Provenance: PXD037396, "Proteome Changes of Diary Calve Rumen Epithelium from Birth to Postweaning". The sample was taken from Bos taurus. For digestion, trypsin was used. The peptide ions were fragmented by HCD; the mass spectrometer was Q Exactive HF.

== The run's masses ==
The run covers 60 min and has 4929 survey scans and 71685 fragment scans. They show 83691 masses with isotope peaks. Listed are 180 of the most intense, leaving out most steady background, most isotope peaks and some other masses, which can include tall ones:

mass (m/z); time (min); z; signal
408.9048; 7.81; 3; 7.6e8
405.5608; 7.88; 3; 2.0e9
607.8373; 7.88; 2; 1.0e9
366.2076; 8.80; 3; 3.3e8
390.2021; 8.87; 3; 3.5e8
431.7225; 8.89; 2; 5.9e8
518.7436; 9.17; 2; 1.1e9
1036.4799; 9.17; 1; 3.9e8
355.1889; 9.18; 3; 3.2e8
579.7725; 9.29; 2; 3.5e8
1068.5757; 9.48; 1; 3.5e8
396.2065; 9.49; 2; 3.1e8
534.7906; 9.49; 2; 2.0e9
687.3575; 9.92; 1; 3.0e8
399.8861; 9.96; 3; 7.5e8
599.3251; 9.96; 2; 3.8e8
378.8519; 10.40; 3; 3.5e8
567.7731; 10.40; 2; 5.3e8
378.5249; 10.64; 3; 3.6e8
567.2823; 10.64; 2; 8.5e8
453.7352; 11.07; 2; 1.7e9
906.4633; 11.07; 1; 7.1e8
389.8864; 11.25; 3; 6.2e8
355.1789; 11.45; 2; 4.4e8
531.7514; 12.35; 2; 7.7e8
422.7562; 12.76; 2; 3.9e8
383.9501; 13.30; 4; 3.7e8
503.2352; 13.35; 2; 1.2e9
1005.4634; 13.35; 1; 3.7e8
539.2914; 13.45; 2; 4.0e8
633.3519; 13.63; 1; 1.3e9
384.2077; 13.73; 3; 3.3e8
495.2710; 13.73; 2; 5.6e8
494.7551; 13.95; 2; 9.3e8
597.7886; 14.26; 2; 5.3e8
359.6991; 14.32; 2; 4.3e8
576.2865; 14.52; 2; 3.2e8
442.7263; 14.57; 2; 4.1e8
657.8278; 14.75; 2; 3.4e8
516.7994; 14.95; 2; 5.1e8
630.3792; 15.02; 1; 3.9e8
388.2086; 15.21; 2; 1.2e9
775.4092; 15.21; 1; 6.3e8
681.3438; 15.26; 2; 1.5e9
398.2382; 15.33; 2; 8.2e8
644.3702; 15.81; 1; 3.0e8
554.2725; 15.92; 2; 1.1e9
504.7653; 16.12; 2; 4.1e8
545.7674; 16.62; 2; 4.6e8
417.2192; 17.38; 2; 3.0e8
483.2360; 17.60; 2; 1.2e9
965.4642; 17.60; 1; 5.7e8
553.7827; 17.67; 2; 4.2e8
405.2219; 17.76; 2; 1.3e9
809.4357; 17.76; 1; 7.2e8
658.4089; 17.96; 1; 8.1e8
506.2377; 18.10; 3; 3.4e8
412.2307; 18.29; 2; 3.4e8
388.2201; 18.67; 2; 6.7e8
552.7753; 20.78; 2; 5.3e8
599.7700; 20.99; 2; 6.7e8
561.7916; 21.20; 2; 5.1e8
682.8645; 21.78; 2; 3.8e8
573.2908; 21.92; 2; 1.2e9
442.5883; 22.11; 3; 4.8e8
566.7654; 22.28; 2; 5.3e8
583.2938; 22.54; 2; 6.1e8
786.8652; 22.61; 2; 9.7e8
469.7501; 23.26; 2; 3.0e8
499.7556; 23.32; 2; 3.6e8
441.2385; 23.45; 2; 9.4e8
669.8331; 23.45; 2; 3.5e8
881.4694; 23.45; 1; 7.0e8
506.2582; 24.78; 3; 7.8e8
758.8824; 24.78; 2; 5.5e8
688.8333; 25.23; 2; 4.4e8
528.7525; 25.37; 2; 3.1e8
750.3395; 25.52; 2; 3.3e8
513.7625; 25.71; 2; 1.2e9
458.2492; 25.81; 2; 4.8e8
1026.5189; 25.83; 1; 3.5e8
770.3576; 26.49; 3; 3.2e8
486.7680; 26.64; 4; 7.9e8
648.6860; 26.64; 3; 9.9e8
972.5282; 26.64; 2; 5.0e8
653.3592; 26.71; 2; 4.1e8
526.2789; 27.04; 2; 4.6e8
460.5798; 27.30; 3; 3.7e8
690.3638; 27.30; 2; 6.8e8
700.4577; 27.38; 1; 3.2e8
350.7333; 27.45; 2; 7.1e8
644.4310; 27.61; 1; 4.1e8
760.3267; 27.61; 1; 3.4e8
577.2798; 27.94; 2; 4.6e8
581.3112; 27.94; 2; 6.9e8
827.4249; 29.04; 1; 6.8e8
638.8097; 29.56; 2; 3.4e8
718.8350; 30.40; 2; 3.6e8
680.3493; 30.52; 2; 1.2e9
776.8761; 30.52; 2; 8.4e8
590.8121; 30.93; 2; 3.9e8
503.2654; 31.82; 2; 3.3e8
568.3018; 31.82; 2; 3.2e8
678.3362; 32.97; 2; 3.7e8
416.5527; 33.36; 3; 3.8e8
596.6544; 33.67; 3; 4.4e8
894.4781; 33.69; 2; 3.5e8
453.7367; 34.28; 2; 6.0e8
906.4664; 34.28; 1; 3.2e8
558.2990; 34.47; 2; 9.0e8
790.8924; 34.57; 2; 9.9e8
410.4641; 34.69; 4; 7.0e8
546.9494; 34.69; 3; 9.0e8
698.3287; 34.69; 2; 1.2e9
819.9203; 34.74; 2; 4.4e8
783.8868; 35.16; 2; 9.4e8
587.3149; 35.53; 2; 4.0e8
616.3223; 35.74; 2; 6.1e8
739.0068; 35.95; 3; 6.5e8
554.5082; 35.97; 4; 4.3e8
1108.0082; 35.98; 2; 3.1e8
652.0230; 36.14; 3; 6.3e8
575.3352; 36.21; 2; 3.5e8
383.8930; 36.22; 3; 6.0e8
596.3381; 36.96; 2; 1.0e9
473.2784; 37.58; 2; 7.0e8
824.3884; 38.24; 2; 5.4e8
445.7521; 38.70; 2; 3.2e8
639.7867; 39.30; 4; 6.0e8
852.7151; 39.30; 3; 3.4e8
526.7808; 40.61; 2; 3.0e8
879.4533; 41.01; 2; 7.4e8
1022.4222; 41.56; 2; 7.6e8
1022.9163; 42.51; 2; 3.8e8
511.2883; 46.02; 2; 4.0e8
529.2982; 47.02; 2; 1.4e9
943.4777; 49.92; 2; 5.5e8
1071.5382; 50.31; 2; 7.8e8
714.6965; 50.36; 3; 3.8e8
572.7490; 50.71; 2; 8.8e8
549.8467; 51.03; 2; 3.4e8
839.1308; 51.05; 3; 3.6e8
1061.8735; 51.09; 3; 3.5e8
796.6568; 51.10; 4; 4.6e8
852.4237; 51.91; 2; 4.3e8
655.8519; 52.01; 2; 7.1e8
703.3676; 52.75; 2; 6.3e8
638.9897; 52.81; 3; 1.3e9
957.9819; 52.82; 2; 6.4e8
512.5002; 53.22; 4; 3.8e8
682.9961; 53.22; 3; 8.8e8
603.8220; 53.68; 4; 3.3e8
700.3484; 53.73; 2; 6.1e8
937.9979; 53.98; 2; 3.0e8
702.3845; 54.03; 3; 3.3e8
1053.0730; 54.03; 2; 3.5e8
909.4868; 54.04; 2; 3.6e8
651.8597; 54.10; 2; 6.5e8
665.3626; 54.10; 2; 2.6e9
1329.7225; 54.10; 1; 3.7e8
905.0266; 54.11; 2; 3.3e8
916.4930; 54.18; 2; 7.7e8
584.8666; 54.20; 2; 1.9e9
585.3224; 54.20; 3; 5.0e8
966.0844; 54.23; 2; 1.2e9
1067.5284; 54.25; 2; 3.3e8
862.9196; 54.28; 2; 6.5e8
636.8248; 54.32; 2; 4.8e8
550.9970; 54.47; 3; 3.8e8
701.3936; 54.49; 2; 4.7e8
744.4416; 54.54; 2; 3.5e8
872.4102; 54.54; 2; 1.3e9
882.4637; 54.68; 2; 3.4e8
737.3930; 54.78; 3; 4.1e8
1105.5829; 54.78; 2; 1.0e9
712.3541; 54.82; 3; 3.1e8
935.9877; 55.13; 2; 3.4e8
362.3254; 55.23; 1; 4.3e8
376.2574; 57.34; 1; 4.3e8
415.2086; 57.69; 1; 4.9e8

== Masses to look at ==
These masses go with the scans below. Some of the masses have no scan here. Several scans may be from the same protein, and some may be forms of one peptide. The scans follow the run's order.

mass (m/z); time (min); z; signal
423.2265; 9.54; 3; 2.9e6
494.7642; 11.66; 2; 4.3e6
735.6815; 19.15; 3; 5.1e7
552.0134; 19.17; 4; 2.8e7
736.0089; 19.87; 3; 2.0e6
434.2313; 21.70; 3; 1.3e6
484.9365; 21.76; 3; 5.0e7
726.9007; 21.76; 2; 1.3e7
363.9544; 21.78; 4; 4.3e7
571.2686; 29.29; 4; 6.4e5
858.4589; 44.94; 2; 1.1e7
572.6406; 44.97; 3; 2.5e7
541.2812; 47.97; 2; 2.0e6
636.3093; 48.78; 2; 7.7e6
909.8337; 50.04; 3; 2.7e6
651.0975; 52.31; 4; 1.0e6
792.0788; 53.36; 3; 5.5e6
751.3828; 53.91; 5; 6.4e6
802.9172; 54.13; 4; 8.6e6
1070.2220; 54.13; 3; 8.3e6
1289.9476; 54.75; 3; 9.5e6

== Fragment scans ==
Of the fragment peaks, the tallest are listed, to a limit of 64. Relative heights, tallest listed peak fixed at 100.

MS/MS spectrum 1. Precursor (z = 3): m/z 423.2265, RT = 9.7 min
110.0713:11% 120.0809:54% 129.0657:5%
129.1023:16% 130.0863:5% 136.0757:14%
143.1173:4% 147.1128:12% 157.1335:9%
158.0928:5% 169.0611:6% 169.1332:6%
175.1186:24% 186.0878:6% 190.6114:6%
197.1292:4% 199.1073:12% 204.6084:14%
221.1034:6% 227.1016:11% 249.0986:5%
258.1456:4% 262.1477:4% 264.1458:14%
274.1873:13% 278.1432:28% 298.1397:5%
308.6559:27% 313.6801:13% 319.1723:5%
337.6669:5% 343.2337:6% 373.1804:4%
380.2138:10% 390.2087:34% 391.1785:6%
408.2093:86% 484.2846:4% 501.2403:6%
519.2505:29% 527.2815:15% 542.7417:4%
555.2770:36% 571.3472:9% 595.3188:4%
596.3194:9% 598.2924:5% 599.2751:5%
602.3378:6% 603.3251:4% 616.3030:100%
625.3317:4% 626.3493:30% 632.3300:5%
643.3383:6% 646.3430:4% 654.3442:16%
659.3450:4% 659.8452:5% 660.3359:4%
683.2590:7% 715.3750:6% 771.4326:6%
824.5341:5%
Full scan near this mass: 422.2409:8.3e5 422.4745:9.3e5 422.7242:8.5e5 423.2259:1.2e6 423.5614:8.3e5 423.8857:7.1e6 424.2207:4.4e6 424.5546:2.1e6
Candidate peptides:
1) GQDPVKGQDPVK | fairly confident, 90%
Protein: BTrappin-2 protein (bTrappin-2, O46625)
Fragment annotation: 129.1023 -> y1-H2O; 130.0863 -> y1-NH3; 147.1128 -> y1; 158.0928 -> a2; 169.0611 -> b2-NH3; 186.0878 -> b2; 343.2337 -> y3; 484.2846 -> y9^2+; 625.3317 -> b6; 643.3383 -> y6; 771.4326 -> y7

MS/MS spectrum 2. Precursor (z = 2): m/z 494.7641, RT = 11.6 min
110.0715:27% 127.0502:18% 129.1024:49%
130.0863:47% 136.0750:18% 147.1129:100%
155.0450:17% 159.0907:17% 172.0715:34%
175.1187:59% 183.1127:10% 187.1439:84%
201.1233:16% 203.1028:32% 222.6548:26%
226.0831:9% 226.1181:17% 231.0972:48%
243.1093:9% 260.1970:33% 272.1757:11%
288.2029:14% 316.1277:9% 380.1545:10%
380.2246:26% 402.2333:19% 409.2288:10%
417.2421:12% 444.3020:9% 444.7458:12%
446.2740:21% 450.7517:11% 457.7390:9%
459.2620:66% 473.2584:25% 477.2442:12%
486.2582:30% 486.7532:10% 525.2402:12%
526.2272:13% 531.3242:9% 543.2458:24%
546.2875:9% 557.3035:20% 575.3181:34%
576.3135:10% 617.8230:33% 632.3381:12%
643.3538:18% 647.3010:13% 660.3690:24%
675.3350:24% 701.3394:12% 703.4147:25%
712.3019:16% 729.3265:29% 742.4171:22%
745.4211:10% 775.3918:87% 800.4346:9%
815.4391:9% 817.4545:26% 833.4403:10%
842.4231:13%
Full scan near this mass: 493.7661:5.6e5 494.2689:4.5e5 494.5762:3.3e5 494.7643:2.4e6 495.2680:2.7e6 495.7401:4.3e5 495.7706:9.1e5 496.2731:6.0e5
Candidate peptides:
1) GNNKEWIK | confident, 99%
Protein: Aldo-keto reductase family 1 member C4 (LOC782061, G3X7D7)
Fragment annotation: 129.1024 -> y1-H2O; 130.0863 -> y1-NH3; 147.1129 -> y1; 155.0450 -> b2-NH3; 159.0907 -> immonium W; 172.0715 -> b2; 260.1970 -> y2; 409.2288 -> y6^2+; 446.2740 -> y3; 457.7390 -> y7-NH3^2+; 486.2582 -> prec-NH3^2+; 525.2402 -> b5-H2O; 526.2272 -> b5-NH3; 543.2458 -> b5; 557.3035 -> y4-H2O; 575.3181 -> y4; 701.3394 -> a6; 703.4147 -> y5; 712.3019 -> b6-NH3; 729.3265 -> b6; 800.4346 -> y6-NH3; 817.4545 -> y6; 842.4231 -> b7

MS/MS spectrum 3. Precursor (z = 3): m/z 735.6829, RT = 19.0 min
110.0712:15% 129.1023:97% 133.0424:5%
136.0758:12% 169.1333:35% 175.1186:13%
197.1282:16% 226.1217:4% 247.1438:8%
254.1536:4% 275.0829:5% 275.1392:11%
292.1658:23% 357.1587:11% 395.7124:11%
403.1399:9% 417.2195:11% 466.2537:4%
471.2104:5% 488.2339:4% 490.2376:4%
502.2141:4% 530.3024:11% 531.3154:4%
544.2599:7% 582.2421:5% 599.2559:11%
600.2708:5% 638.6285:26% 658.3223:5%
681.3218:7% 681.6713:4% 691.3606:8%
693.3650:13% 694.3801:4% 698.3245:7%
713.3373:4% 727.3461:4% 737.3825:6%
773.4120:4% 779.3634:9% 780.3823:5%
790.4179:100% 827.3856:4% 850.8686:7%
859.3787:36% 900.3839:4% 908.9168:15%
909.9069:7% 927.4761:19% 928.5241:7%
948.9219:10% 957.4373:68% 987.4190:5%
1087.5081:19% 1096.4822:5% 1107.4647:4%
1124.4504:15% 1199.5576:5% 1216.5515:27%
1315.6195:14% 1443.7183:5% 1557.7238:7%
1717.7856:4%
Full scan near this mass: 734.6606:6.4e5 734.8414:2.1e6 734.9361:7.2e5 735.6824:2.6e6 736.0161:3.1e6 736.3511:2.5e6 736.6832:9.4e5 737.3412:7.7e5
Candidate peptides:
1) YKPVC[Carbamidomethyl]NQVEC[Carbamidomethyl]HPYLNQR | confident, 99%
Protein: Aldo-keto reductase family 1 member C4 (LOC782061, G3X7D7)
Fragment annotation: 110.0712 -> immonium H; 133.0424 -> immonium C(cam); 136.0758 -> immonium Y; 169.1333 -> PV-CO internal; 175.1186 -> y1; 197.1282 -> PV internal; 275.0829 -> C[Carbamidomethyl]N internal; 275.1392 -> b2-NH3; 292.1658 -> b2; 357.1587 -> PVC[Carbamidomethyl] internal; 395.7124 -> y6^2+; 403.1399 -> C[Carbamidomethyl]NQ internal; 417.2195 -> y3; 530.3024 -> y4; 544.2599 -> y8^2+; 599.2559 -> PVC[Carbamidomethyl]NQ internal; 600.2708 -> y9-NH3^2+; 638.6285 -> y15^3+; 681.3218 -> y16^3+; 693.3650 -> y5; 698.3245 -> PVC[Carbamidomethyl]NQV internal; 713.3373 -> y11-H2O^2+; 779.3634 -> y12^2+; 790.4179 -> y6; 850.8686 -> y13-NH3^2+; 859.3787 -> y13^2+; 908.9168 -> y14^2+; 927.4761 -> y7; 948.9219 -> y15-NH3^2+; 957.4373 -> y15^2+; 1087.5081 -> y8; 1216.5515 -> y9; 1315.6195 -> y10; 1557.7238 -> y12

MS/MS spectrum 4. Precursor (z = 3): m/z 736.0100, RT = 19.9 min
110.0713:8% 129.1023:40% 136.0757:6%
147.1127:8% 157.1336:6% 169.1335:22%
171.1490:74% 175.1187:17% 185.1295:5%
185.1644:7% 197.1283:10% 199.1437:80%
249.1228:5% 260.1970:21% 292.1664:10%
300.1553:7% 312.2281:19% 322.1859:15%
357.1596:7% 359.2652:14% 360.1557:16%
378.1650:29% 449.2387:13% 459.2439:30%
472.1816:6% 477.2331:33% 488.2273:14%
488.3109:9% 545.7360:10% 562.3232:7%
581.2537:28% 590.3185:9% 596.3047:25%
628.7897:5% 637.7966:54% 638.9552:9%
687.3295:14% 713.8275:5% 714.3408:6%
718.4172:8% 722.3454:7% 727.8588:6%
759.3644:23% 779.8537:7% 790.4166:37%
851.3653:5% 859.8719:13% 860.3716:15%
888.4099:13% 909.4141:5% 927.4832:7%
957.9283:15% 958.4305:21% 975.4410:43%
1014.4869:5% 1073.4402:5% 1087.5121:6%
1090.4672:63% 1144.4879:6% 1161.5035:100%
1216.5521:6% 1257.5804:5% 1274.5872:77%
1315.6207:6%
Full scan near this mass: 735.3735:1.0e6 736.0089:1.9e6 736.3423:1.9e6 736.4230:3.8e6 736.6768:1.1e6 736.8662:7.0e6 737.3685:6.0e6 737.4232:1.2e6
Compared with scan 3, this peptide measures about 0.98 Da heavier. Shared peaks include that scan's b2, y1, y6, y7, y8, y9 and y10. Moved by the same mass, divided by the ion's charge: scan 3's y12^2+ to 779.8537, y13^2+ to 859.8719, y14^2+ to 909.4141, y15^2+ to 957.9283, y15^3+ to 638.9552.
Candidate peptides:
1) YKPVC[Carbamidomethyl]N[Deamidated]QVEC[Carbamidomethyl]HPYLNQR | fairly confident, 85%
Protein: Aldo-keto reductase family 1 member C4 (LOC782061, G3X7D7)
Fragment annotation: 110.0713 -> immonium H; 136.0757 -> immonium Y; 175.1187 -> y1; 292.1664 -> b2; 638.9552 -> y15^3+; 713.8275 -> y11-NH3^2+; 722.3454 -> y11^2+; 779.8537 -> y12^2+; 790.4166 -> y6; 851.3653 -> y13-NH3^2+; 859.8719 -> y13^2+; 860.3716 -> y13^2+ isotope; 909.4141 -> y14^2+; 927.4832 -> y7; 957.9283 -> y15^2+; 958.4305 -> y15^2+ isotope; 1087.5121 -> y8; 1216.5521 -> y9; 1315.6207 -> y10

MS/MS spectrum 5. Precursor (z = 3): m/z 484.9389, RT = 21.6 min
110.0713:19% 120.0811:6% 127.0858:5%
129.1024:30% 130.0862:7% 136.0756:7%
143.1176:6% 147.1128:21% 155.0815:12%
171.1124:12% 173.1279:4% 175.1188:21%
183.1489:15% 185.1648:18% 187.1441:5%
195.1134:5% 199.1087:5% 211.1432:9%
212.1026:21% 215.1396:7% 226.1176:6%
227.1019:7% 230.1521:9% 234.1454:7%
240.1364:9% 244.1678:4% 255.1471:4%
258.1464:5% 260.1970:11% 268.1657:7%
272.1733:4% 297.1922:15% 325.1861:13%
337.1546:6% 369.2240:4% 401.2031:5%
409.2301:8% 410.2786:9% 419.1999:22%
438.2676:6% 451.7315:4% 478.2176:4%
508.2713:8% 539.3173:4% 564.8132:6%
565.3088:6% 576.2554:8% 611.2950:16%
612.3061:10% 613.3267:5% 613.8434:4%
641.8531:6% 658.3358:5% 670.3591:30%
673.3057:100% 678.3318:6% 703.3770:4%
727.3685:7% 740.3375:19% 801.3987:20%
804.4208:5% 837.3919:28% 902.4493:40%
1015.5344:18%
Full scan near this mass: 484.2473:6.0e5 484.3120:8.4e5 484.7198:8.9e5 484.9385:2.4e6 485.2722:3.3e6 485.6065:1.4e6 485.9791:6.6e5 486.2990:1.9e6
Candidate peptides:
1) IGGPLLTKPGSC[Carbamidomethyl]PR | confident, 99%
Protein: BTrappin-2 protein (bTrappin-2, O46625)
Fragment annotation: 127.0858 -> GP-CO internal; 143.1176 -> a2; 155.0815 -> GP internal; 171.1124 -> b2; 175.1188 -> y1; 183.1489 -> PL-CO internal; 187.1441 -> LT-CO internal; 211.1432 -> PL internal; 212.1026 -> GGP internal; 215.1396 -> LT internal; 255.1471 -> y2-NH3; 268.1657 -> GPL internal; 272.1733 -> y2; 297.1922 -> a4; 325.1861 -> b4; 337.1546 -> y6^2+; 401.2031 -> y7^2+; 409.2301 -> y11^3+; 410.2786 -> a5; 438.2676 -> b5; 451.7315 -> y8^2+; 508.2713 -> y9^2+; 564.8132 -> y10^2+; 576.2554 -> y5; 641.8531 -> y12^2+; 670.3591 -> y13^2+; 673.3057 -> y6; 801.3987 -> y7; 902.4493 -> y8; 1015.5344 -> y9

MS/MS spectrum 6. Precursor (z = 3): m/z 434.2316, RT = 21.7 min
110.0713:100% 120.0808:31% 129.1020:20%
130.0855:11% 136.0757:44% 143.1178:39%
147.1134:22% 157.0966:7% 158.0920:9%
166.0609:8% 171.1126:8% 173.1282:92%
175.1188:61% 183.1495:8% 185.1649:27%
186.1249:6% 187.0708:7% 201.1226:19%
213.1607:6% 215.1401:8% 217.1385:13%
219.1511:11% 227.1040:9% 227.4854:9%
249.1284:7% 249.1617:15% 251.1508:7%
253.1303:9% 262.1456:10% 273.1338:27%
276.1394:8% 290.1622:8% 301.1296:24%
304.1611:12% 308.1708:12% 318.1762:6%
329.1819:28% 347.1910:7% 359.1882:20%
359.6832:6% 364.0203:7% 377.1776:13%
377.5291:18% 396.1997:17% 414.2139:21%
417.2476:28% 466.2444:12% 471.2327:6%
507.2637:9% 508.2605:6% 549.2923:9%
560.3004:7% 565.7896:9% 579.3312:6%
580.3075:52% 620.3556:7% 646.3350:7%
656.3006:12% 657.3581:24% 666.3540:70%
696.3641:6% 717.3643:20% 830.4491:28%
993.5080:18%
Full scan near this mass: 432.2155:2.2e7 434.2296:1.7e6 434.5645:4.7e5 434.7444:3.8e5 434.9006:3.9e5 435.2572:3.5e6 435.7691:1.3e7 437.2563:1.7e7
Candidate peptides:
1) AVHYLHYIER | confident, 99%
Protein: Small ribosomal subunit protein uS5m (MRPS5, Q2KID9)
Fragment annotation: 110.0713 -> immonium H; 136.0757 -> immonium Y; 143.1178 -> a2; 158.0920 -> y1-NH3; 171.1126 -> b2; 175.1188 -> y1; 290.1622 -> b3-H2O; 304.1611 -> y2; 308.1708 -> b3; 359.1882 -> y5^2+; 377.5291 -> y8^3+; 414.2139 -> HYL internal; 417.2476 -> y3; 471.2327 -> b4; 565.7896 -> y8^2+; 580.3075 -> y4; 717.3643 -> y5; 830.4491 -> y6; 993.5080 -> y7

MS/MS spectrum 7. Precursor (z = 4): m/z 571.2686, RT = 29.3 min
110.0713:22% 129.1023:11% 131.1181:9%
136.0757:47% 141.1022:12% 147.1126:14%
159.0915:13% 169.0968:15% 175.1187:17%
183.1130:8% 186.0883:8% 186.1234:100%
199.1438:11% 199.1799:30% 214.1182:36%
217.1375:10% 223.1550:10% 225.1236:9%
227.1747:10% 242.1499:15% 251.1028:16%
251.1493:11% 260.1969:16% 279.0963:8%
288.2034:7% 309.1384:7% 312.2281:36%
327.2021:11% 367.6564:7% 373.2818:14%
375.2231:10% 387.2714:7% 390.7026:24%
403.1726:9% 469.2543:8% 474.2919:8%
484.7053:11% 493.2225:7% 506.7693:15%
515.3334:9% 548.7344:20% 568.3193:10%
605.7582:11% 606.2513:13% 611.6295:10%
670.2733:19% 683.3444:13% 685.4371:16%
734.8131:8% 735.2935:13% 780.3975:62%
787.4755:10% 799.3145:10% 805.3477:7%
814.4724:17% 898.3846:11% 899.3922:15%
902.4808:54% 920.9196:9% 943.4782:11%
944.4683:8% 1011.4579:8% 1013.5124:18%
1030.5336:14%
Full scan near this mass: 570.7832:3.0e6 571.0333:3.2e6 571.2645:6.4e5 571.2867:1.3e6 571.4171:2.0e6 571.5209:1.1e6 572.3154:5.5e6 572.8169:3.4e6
Candidate peptides:
1) HIDC[Carbamidomethyl]AHAYQNEEEIGQVIR | confident, 99%
Protein: a variant or close relative of Aldo-keto reductase family 1 member C4 (LOC782061, G3X7D7)
Fragment annotation: 110.0713 -> immonium H; 136.0757 -> immonium Y; 175.1187 -> y1; 223.1550 -> a2; 251.1493 -> b2; 288.2034 -> y2; 367.6564 -> b6^2+; 387.2714 -> y3; 403.1726 -> b7^2+; 484.7053 -> b8^2+; 515.3334 -> y4; 548.7344 -> b9^2+; 605.7582 -> b10^2+; 670.2733 -> b11^2+; 685.4371 -> y6; 734.8131 -> b12^2+; 799.3145 -> b13^2+; 805.3477 -> b7; 814.4724 -> y7
Probably mixed in: NVIIWGNHSSTQYPDVNHAK/4 at m/z 570.79, with 147.1126 -> y1; 214.1182 -> b2; 327.2021 -> b3; 469.2543 -> y4; 568.3193 -> y5; 683.3444 -> y6; 780.3975 -> y7

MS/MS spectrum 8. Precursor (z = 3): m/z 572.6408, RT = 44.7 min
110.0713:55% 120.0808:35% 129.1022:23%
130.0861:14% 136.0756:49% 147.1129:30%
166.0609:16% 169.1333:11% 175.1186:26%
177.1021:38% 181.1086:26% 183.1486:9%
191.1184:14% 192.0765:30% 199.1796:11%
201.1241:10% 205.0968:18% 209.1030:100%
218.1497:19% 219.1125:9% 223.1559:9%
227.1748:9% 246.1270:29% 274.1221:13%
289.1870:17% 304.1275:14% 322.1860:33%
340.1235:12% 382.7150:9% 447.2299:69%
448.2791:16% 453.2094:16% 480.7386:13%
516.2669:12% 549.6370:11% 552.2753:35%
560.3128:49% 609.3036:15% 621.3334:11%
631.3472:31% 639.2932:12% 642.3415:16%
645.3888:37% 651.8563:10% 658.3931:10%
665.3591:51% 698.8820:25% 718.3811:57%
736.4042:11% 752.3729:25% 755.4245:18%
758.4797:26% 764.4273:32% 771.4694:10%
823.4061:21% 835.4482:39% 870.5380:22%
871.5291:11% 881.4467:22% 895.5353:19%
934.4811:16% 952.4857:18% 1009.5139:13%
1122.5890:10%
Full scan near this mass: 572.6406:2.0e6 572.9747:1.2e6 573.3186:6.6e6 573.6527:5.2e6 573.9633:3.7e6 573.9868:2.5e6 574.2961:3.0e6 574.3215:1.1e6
Candidate peptides:
1) SHDIVLVAYSALGSQR | confident, 99%
Protein: Aldo-keto reductase family 1 member C4 (LOC782061, G3X7D7)
Fragment annotation: 110.0713 -> immonium H; 136.0756 -> immonium Y; 175.1186 -> y1; 340.1235 -> b3; 382.7150 -> b7^2+; 447.2299 -> y4; 453.2094 -> b4; 552.2753 -> b5; 560.3128 -> y5; 631.3472 -> y6; 665.3591 -> b6; 718.3811 -> y7; 764.4273 -> b7; 881.4467 -> y8; 952.4857 -> y9
Probably mixed in: AHLLADMAHISGLVAAK/3 at m/z 573.32, with 147.1129 -> y1; 209.1030 -> b2; 218.1497 -> y2; 289.1870 -> y3; 322.1860 -> b3; 621.3334 -> b6; 645.3888 -> y7; 752.3729 -> b7; 823.4061 -> b8; 895.5353 -> y9

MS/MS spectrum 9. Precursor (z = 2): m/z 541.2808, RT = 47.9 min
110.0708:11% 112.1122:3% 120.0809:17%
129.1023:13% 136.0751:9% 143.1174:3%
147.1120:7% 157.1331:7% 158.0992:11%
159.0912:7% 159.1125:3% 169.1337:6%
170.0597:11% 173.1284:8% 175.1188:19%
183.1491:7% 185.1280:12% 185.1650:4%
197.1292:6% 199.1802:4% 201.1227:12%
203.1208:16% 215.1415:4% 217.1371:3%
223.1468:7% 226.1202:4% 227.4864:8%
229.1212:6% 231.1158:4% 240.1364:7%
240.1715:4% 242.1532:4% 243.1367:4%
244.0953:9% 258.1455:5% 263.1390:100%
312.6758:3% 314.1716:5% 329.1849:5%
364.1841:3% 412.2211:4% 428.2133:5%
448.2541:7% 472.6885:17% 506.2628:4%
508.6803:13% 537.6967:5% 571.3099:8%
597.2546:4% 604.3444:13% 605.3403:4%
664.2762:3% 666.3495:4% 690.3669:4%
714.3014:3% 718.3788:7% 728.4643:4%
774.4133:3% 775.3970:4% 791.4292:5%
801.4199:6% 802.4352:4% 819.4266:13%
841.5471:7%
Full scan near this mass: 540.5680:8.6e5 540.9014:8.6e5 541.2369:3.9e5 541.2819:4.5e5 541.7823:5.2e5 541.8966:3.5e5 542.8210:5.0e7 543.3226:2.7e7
Candidate peptides:
1) KEALEFTPF | confident, 98%
Protein: a variant or close relative of Aldo-keto reductase family 1 member C4 (LOC782061, G3X7D7)
Fragment annotation: 120.0809 -> immonium F; 240.1364 -> b2-H2O; 258.1455 -> b2; 263.1390 -> y2; 314.1716 -> EAL internal; 329.1849 -> b3; 364.1841 -> y3; 571.3099 -> b5; 718.3788 -> b6; 791.4292 -> a7; 801.4199 -> b7-H2O; 819.4266 -> b7

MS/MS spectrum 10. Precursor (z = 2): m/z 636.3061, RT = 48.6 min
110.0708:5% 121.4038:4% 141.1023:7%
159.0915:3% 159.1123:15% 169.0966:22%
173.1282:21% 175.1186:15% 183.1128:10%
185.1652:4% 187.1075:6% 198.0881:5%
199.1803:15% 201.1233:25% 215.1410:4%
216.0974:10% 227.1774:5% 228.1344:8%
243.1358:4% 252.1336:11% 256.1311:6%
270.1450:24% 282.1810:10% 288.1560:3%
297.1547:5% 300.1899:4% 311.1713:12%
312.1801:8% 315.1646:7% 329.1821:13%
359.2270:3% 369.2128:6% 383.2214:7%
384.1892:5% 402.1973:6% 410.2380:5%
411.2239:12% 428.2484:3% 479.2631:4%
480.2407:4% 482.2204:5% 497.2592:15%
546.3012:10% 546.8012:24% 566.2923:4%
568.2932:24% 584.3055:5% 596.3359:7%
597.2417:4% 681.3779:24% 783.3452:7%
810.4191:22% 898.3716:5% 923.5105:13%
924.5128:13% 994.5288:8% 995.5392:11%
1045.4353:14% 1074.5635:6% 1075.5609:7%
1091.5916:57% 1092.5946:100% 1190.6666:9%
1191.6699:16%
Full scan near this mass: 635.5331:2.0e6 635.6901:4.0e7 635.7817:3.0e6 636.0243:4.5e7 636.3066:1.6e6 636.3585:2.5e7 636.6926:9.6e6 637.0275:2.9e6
Candidate peptides:
1) LIFDSVDFC[Carbamidomethyl]R | fairly confident, 90%
Protein: a variant or close relative of Aldo-keto reductase family 1 member C4 (LOC782061, G3X7D7)
Fragment annotation: 175.1186 -> y1; 199.1803 -> a2; 227.1774 -> b2; 482.2204 -> y3; 597.2417 -> y4; 783.3452 -> y6; 898.3716 -> y7; 1045.4353 -> y8
Probably mixed in: ISSVQSIVPALEIANAHR/3 at m/z 635.69, with 201.1233 -> b2; 288.1560 -> b3; 312.1801 -> y2; 497.2592 -> y4; 568.2932 -> y5; 681.3779 -> y6; 810.4191 -> y7; 923.5105 -> y8; 1091.5916 -> y10; 1190.6666 -> y11

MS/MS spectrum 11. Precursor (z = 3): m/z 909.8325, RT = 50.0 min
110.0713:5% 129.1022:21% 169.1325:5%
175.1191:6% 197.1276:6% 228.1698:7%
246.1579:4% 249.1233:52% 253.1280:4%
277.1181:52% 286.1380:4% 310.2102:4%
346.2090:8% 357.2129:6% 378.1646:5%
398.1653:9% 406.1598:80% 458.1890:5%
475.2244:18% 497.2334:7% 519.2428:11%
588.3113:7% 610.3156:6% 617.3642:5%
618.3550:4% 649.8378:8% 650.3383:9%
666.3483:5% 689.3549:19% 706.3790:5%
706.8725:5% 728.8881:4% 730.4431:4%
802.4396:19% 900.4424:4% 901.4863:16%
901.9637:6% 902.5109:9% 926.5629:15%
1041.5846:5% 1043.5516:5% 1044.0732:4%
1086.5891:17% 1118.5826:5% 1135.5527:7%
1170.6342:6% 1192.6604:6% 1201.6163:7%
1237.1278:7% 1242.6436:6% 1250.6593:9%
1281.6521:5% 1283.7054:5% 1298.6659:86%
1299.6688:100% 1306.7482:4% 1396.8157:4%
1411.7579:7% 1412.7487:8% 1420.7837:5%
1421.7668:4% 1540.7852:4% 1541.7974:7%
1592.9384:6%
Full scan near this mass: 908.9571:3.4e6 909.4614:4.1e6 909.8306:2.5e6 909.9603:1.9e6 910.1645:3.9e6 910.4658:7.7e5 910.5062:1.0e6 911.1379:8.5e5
Candidate peptides:
1) VKEWVNQNHPVLLEDPVLSAIAQK | fairly confident, 90%
Protein: a variant or close relative of Aldo-keto reductase family 1 member C4 (LOC782061, G3X7D7)
Fragment annotation: 110.0713 -> immonium H; 129.1022 -> y1-H2O; 228.1698 -> b2; 346.2090 -> y3; 357.2129 -> b3; 617.3642 -> y6; 666.3483 -> b11^2+; 730.4431 -> y7; 926.5629 -> y9; 1041.5846 -> y10; 1043.5516 -> y19^2+; 1135.5527 -> b9; 1170.6342 -> y11; 1250.6593 -> y22^2+; 1283.7054 -> y12; 1396.8157 -> y13; 1592.9384 -> y15

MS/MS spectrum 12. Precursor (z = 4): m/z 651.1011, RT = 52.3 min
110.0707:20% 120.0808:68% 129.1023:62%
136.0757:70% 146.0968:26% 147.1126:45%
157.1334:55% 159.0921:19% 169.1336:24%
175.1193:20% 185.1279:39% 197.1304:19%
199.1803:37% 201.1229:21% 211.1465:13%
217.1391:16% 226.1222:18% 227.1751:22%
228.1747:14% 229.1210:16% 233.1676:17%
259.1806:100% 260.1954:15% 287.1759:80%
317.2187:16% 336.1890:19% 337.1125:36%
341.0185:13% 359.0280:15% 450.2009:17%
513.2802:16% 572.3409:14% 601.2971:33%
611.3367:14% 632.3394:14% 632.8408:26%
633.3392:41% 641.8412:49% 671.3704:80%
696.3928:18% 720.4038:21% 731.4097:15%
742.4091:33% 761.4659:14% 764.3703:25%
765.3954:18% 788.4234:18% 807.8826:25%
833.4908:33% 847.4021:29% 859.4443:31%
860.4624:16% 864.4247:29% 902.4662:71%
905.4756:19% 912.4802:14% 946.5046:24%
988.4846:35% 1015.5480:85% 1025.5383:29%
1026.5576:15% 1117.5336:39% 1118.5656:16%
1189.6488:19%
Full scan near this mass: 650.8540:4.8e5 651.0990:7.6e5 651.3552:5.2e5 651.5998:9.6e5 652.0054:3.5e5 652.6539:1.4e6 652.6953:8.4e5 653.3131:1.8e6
Candidate peptides:
1) VKLN[Deamidated]DGHFIPVLGFGTYAPQEVAK | leaning, 80%
Protein: Aldo-keto reductase family 1 member C4 (LOC782061, G3X7D7), if the peptide is right
Fragment annotation: 110.0707 -> immonium H; 120.0808 -> immonium F; 129.1023 -> y1-H2O; 136.0757 -> immonium Y; 147.1126 -> y1; 201.1229 -> y2-NH3; 211.1465 -> b2-NH3; 228.1747 -> b2; 317.2187 -> y3; 336.1890 -> y6^2+; 513.2802 -> b9^2+; 611.3367 -> b11^2+; 671.3704 -> y6; 696.3928 -> b13^2+; 742.4091 -> y7; 765.3954 -> b7; 905.4756 -> y8; 1025.5383 -> b9

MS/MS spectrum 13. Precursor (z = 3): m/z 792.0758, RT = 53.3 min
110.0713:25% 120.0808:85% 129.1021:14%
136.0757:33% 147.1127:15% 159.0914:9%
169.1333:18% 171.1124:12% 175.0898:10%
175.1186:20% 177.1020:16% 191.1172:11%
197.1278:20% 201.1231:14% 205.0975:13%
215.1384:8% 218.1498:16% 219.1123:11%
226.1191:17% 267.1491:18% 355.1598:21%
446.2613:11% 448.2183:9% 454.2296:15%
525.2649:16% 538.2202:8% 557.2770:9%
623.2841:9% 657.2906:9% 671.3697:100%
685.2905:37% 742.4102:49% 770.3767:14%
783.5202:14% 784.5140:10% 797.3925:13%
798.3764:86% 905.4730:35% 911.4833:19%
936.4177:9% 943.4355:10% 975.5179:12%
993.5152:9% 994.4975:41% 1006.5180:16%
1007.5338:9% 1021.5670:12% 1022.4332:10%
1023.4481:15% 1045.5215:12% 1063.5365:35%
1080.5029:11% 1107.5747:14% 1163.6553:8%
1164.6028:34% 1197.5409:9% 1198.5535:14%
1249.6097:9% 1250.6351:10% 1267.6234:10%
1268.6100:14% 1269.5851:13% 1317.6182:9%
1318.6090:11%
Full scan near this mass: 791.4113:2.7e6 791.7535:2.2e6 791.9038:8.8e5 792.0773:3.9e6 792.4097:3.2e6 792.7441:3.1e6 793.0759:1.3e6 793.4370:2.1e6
Candidate peptides:
1) LN[Deamidated]DGHFIPVLGFGTYAPQEVAK | fairly confident, 95%
Protein: Aldo-keto reductase family 1 member C4 (LOC782061, G3X7D7)
Fragment annotation: 110.0713 -> immonium H; 120.0808 -> immonium F; 129.1021 -> y1-H2O; 136.0757 -> immonium Y; 147.1127 -> y1; 169.1333 -> PV-CO internal; 171.1124 -> LG internal; 177.1020 -> GF-CO internal; 197.1278 -> PV internal; 201.1231 -> a2; 205.0975 -> GF internal; 218.1498 -> y2; 226.1191 -> PQ internal; 355.1598 -> PQE internal; 446.2613 -> y4; 448.2183 -> b8^2+; 454.2296 -> PQEV internal; 525.2649 -> PQEVA internal; 538.2202 -> b5; 671.3697 -> y6; 685.2905 -> b6; 742.4102 -> y7; 770.3767 -> a7; 798.3764 -> b7; 905.4730 -> y8; 994.4975 -> b9; 1006.5180 -> y9; 1007.5338 -> y19-NH3^2+; 1045.5215 -> y10-H2O; 1063.5365 -> y10; 1107.5747 -> b10; 1164.6028 -> b11; 1249.6097 -> y12-H2O; 1267.6234 -> y12

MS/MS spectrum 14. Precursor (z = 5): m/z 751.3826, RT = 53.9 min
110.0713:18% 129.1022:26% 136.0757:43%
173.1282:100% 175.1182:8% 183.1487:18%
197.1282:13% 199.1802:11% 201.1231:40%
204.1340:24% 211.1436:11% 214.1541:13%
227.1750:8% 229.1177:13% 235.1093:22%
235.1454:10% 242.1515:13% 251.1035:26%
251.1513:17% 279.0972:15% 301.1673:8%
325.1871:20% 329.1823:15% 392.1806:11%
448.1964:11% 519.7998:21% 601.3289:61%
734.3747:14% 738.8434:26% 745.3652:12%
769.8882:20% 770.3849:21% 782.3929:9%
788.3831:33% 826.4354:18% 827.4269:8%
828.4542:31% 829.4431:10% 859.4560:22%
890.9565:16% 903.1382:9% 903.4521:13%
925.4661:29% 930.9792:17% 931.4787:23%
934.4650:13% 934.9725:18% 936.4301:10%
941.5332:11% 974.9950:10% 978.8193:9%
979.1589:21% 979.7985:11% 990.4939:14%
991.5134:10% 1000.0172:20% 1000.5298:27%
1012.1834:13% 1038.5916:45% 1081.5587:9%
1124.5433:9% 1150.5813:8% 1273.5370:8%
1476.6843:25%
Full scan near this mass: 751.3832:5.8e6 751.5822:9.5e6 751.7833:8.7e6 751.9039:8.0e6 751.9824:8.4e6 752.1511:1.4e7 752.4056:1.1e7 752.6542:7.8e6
Candidate peptides:
1) SLQLDYVDLYIMHYPLALKPGEELYPKDEN[Deamidated]GK | fairly confident, 85%
Protein: Aldo-keto reductase family 1 member C4 (LOC782061, G3X7D7)
Fragment annotation: 110.0713 -> immonium H; 129.1022 -> y1-H2O; 136.0757 -> immonium Y; 173.1282 -> a2; 201.1231 -> b2; 204.1340 -> y2; 329.1823 -> b3; 392.1806 -> LDY internal; 448.1964 -> y4; 738.8434 -> y13^2+; 788.3831 -> y7; 934.4650 -> b8; 978.8193 -> y25^3+; 979.1589 -> y25^3+ isotope; 991.5134 -> y18-NH3^2+; 1000.0172 -> y18^2+; 1081.5587 -> y19^2+; 1476.6843 -> y13

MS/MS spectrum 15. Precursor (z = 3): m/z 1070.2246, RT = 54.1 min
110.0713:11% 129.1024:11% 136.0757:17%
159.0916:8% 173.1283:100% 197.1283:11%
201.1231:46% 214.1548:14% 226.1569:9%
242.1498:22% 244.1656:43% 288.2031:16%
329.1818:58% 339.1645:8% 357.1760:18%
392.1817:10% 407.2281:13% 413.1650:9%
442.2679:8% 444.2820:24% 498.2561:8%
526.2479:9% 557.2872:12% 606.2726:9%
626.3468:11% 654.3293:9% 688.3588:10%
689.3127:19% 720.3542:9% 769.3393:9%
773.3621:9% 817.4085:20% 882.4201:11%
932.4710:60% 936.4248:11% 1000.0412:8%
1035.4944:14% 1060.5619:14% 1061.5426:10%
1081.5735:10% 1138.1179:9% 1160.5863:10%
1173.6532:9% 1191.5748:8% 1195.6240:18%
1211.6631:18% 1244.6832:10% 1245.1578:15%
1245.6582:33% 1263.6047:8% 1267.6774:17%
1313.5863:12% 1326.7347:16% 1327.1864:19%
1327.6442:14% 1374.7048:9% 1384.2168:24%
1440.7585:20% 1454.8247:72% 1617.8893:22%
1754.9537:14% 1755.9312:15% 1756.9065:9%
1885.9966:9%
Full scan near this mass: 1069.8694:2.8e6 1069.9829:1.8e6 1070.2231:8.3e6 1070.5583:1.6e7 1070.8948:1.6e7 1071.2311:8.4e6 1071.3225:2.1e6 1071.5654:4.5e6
Against scan 14, this peptide measures about 544.22 Da lighter. Recurring here: scan 14's b2 and b3. Moved by the same mass: that scan's y7 to 244.1656 (y2 here), y13 to 932.4710 (y8 here).
Candidate peptides:
1) SLQLDYVDLYIMHYPLALKPGEELYPK | confident, 99%
Protein: Aldo-keto reductase family 1 member C4 (LOC782061, G3X7D7)
Fragment annotation: 110.0713 -> immonium H; 129.1024 -> y1-H2O; 136.0757 -> immonium Y; 173.1283 -> a2; 201.1231 -> b2; 214.1548 -> LQ-CO internal; 226.1569 -> y2-H2O; 242.1498 -> LQ internal; 244.1656 -> y2; 329.1818 -> b3; 357.1760 -> QLD internal; 392.1817 -> LDY internal; 407.2281 -> y3; 413.1650 -> PGEE internal; 442.2679 -> b4; 526.2479 -> PGEEL internal; 557.2872 -> b5; 689.3127 -> PGEELY internal; 720.3542 -> b6; 817.4085 -> y7-H2O; 932.4710 -> y8; 1000.0412 -> y17^2+; 1060.5619 -> y9; 1081.5735 -> y18^2+; 1138.1179 -> y19^2+; 1173.6532 -> y10; 1195.6240 -> y20^2+; 1244.6832 -> y11; 1245.1578 -> y21^2+; 1245.6582 -> y21^2+ isotope; 1384.2168 -> y23^2+; 1440.7585 -> y24^2+; 1454.8247 -> y13; 1617.8893 -> y14; 1754.9537 -> y15; 1885.9966 -> y16

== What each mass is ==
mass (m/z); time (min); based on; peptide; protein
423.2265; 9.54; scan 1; GQDPVKGQDPVK; bTrappin-2
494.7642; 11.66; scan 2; GNNKEWIK; Aldo-keto reductase family 1 member C4 (G3X7D7)
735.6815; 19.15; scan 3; YKPVC[Carbamidomethyl]NQVEC[Carbamidomethyl]HPYLNQR; Aldo-keto reductase family 1 member C4 (G3X7D7)
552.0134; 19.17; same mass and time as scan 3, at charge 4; YKPVC[Carbamidomethyl]NQVEC[Carbamidomethyl]HPYLNQR; Aldo-keto reductase family 1 member C4 (G3X7D7)
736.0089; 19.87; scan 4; YKPVC[Carbamidomethyl]N[Deamidated]QVEC[Carbamidomethyl]HPYLNQR; Aldo-keto reductase family 1 member C4 (G3X7D7)
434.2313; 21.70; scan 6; AVHYLHYIER; MRPS5
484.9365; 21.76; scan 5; IGGPLLTKPGSC[Carbamidomethyl]PR; bTrappin-2
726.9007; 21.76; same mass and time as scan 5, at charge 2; IGGPLLTKPGSC[Carbamidomethyl]PR; bTrappin-2
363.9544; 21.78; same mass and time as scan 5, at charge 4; IGGPLLTKPGSC[Carbamidomethyl]PR; bTrappin-2
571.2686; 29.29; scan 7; HIDC[Carbamidomethyl]AHAYQNEEEIGQVIR; a variant or close relative of Aldo-keto reductase family 1 member C4 (G3X7D7)
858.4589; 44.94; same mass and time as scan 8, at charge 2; SHDIVLVAYSALGSQR; Aldo-keto reductase family 1 member C4 (G3X7D7)
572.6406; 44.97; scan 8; SHDIVLVAYSALGSQR; Aldo-keto reductase family 1 member C4 (G3X7D7)
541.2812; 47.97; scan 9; KEALEFTPF; a variant or close relative of Aldo-keto reductase family 1 member C4 (G3X7D7)
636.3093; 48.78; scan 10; LIFDSVDFC[Carbamidomethyl]R; a variant or close relative of Aldo-keto reductase family 1 member C4 (G3X7D7)
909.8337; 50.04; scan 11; VKEWVNQNHPVLLEDPVLSAIAQK; a variant or close relative of Aldo-keto reductase family 1 member C4 (G3X7D7)
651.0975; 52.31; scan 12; VKLN[Deamidated]DGHFIPVLGFGTYAPQEVAK (uncertain); Aldo-keto reductase family 1 member C4 (G3X7D7), if the peptide is right
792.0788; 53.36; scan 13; LN[Deamidated]DGHFIPVLGFGTYAPQEVAK; Aldo-keto reductase family 1 member C4 (G3X7D7)
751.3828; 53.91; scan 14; SLQLDYVDLYIMHYPLALKPGEELYPKDEN[Deamidated]GK; Aldo-keto reductase family 1 member C4 (G3X7D7)
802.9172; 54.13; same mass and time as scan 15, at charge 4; SLQLDYVDLYIMHYPLALKPGEELYPK; Aldo-keto reductase family 1 member C4 (G3X7D7)
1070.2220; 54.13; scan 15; SLQLDYVDLYIMHYPLALKPGEELYPK; Aldo-keto reductase family 1 member C4 (G3X7D7)
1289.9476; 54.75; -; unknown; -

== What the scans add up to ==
- Scans 1 and 5: 2 peptides of BTrappin-2 protein (bTrappin-2, O46625). These scans cover residues 6-17 and 82-95 of its 134 residues.
- Scans 2, 3, 4, 7, 8, 9, 10, 11, 13, 14 and 15: 10 peptides of Aldo-keto reductase family 1 member C4 (LOC782061, G3X7D7) or of its close relatives. Scan 12 may belong here too.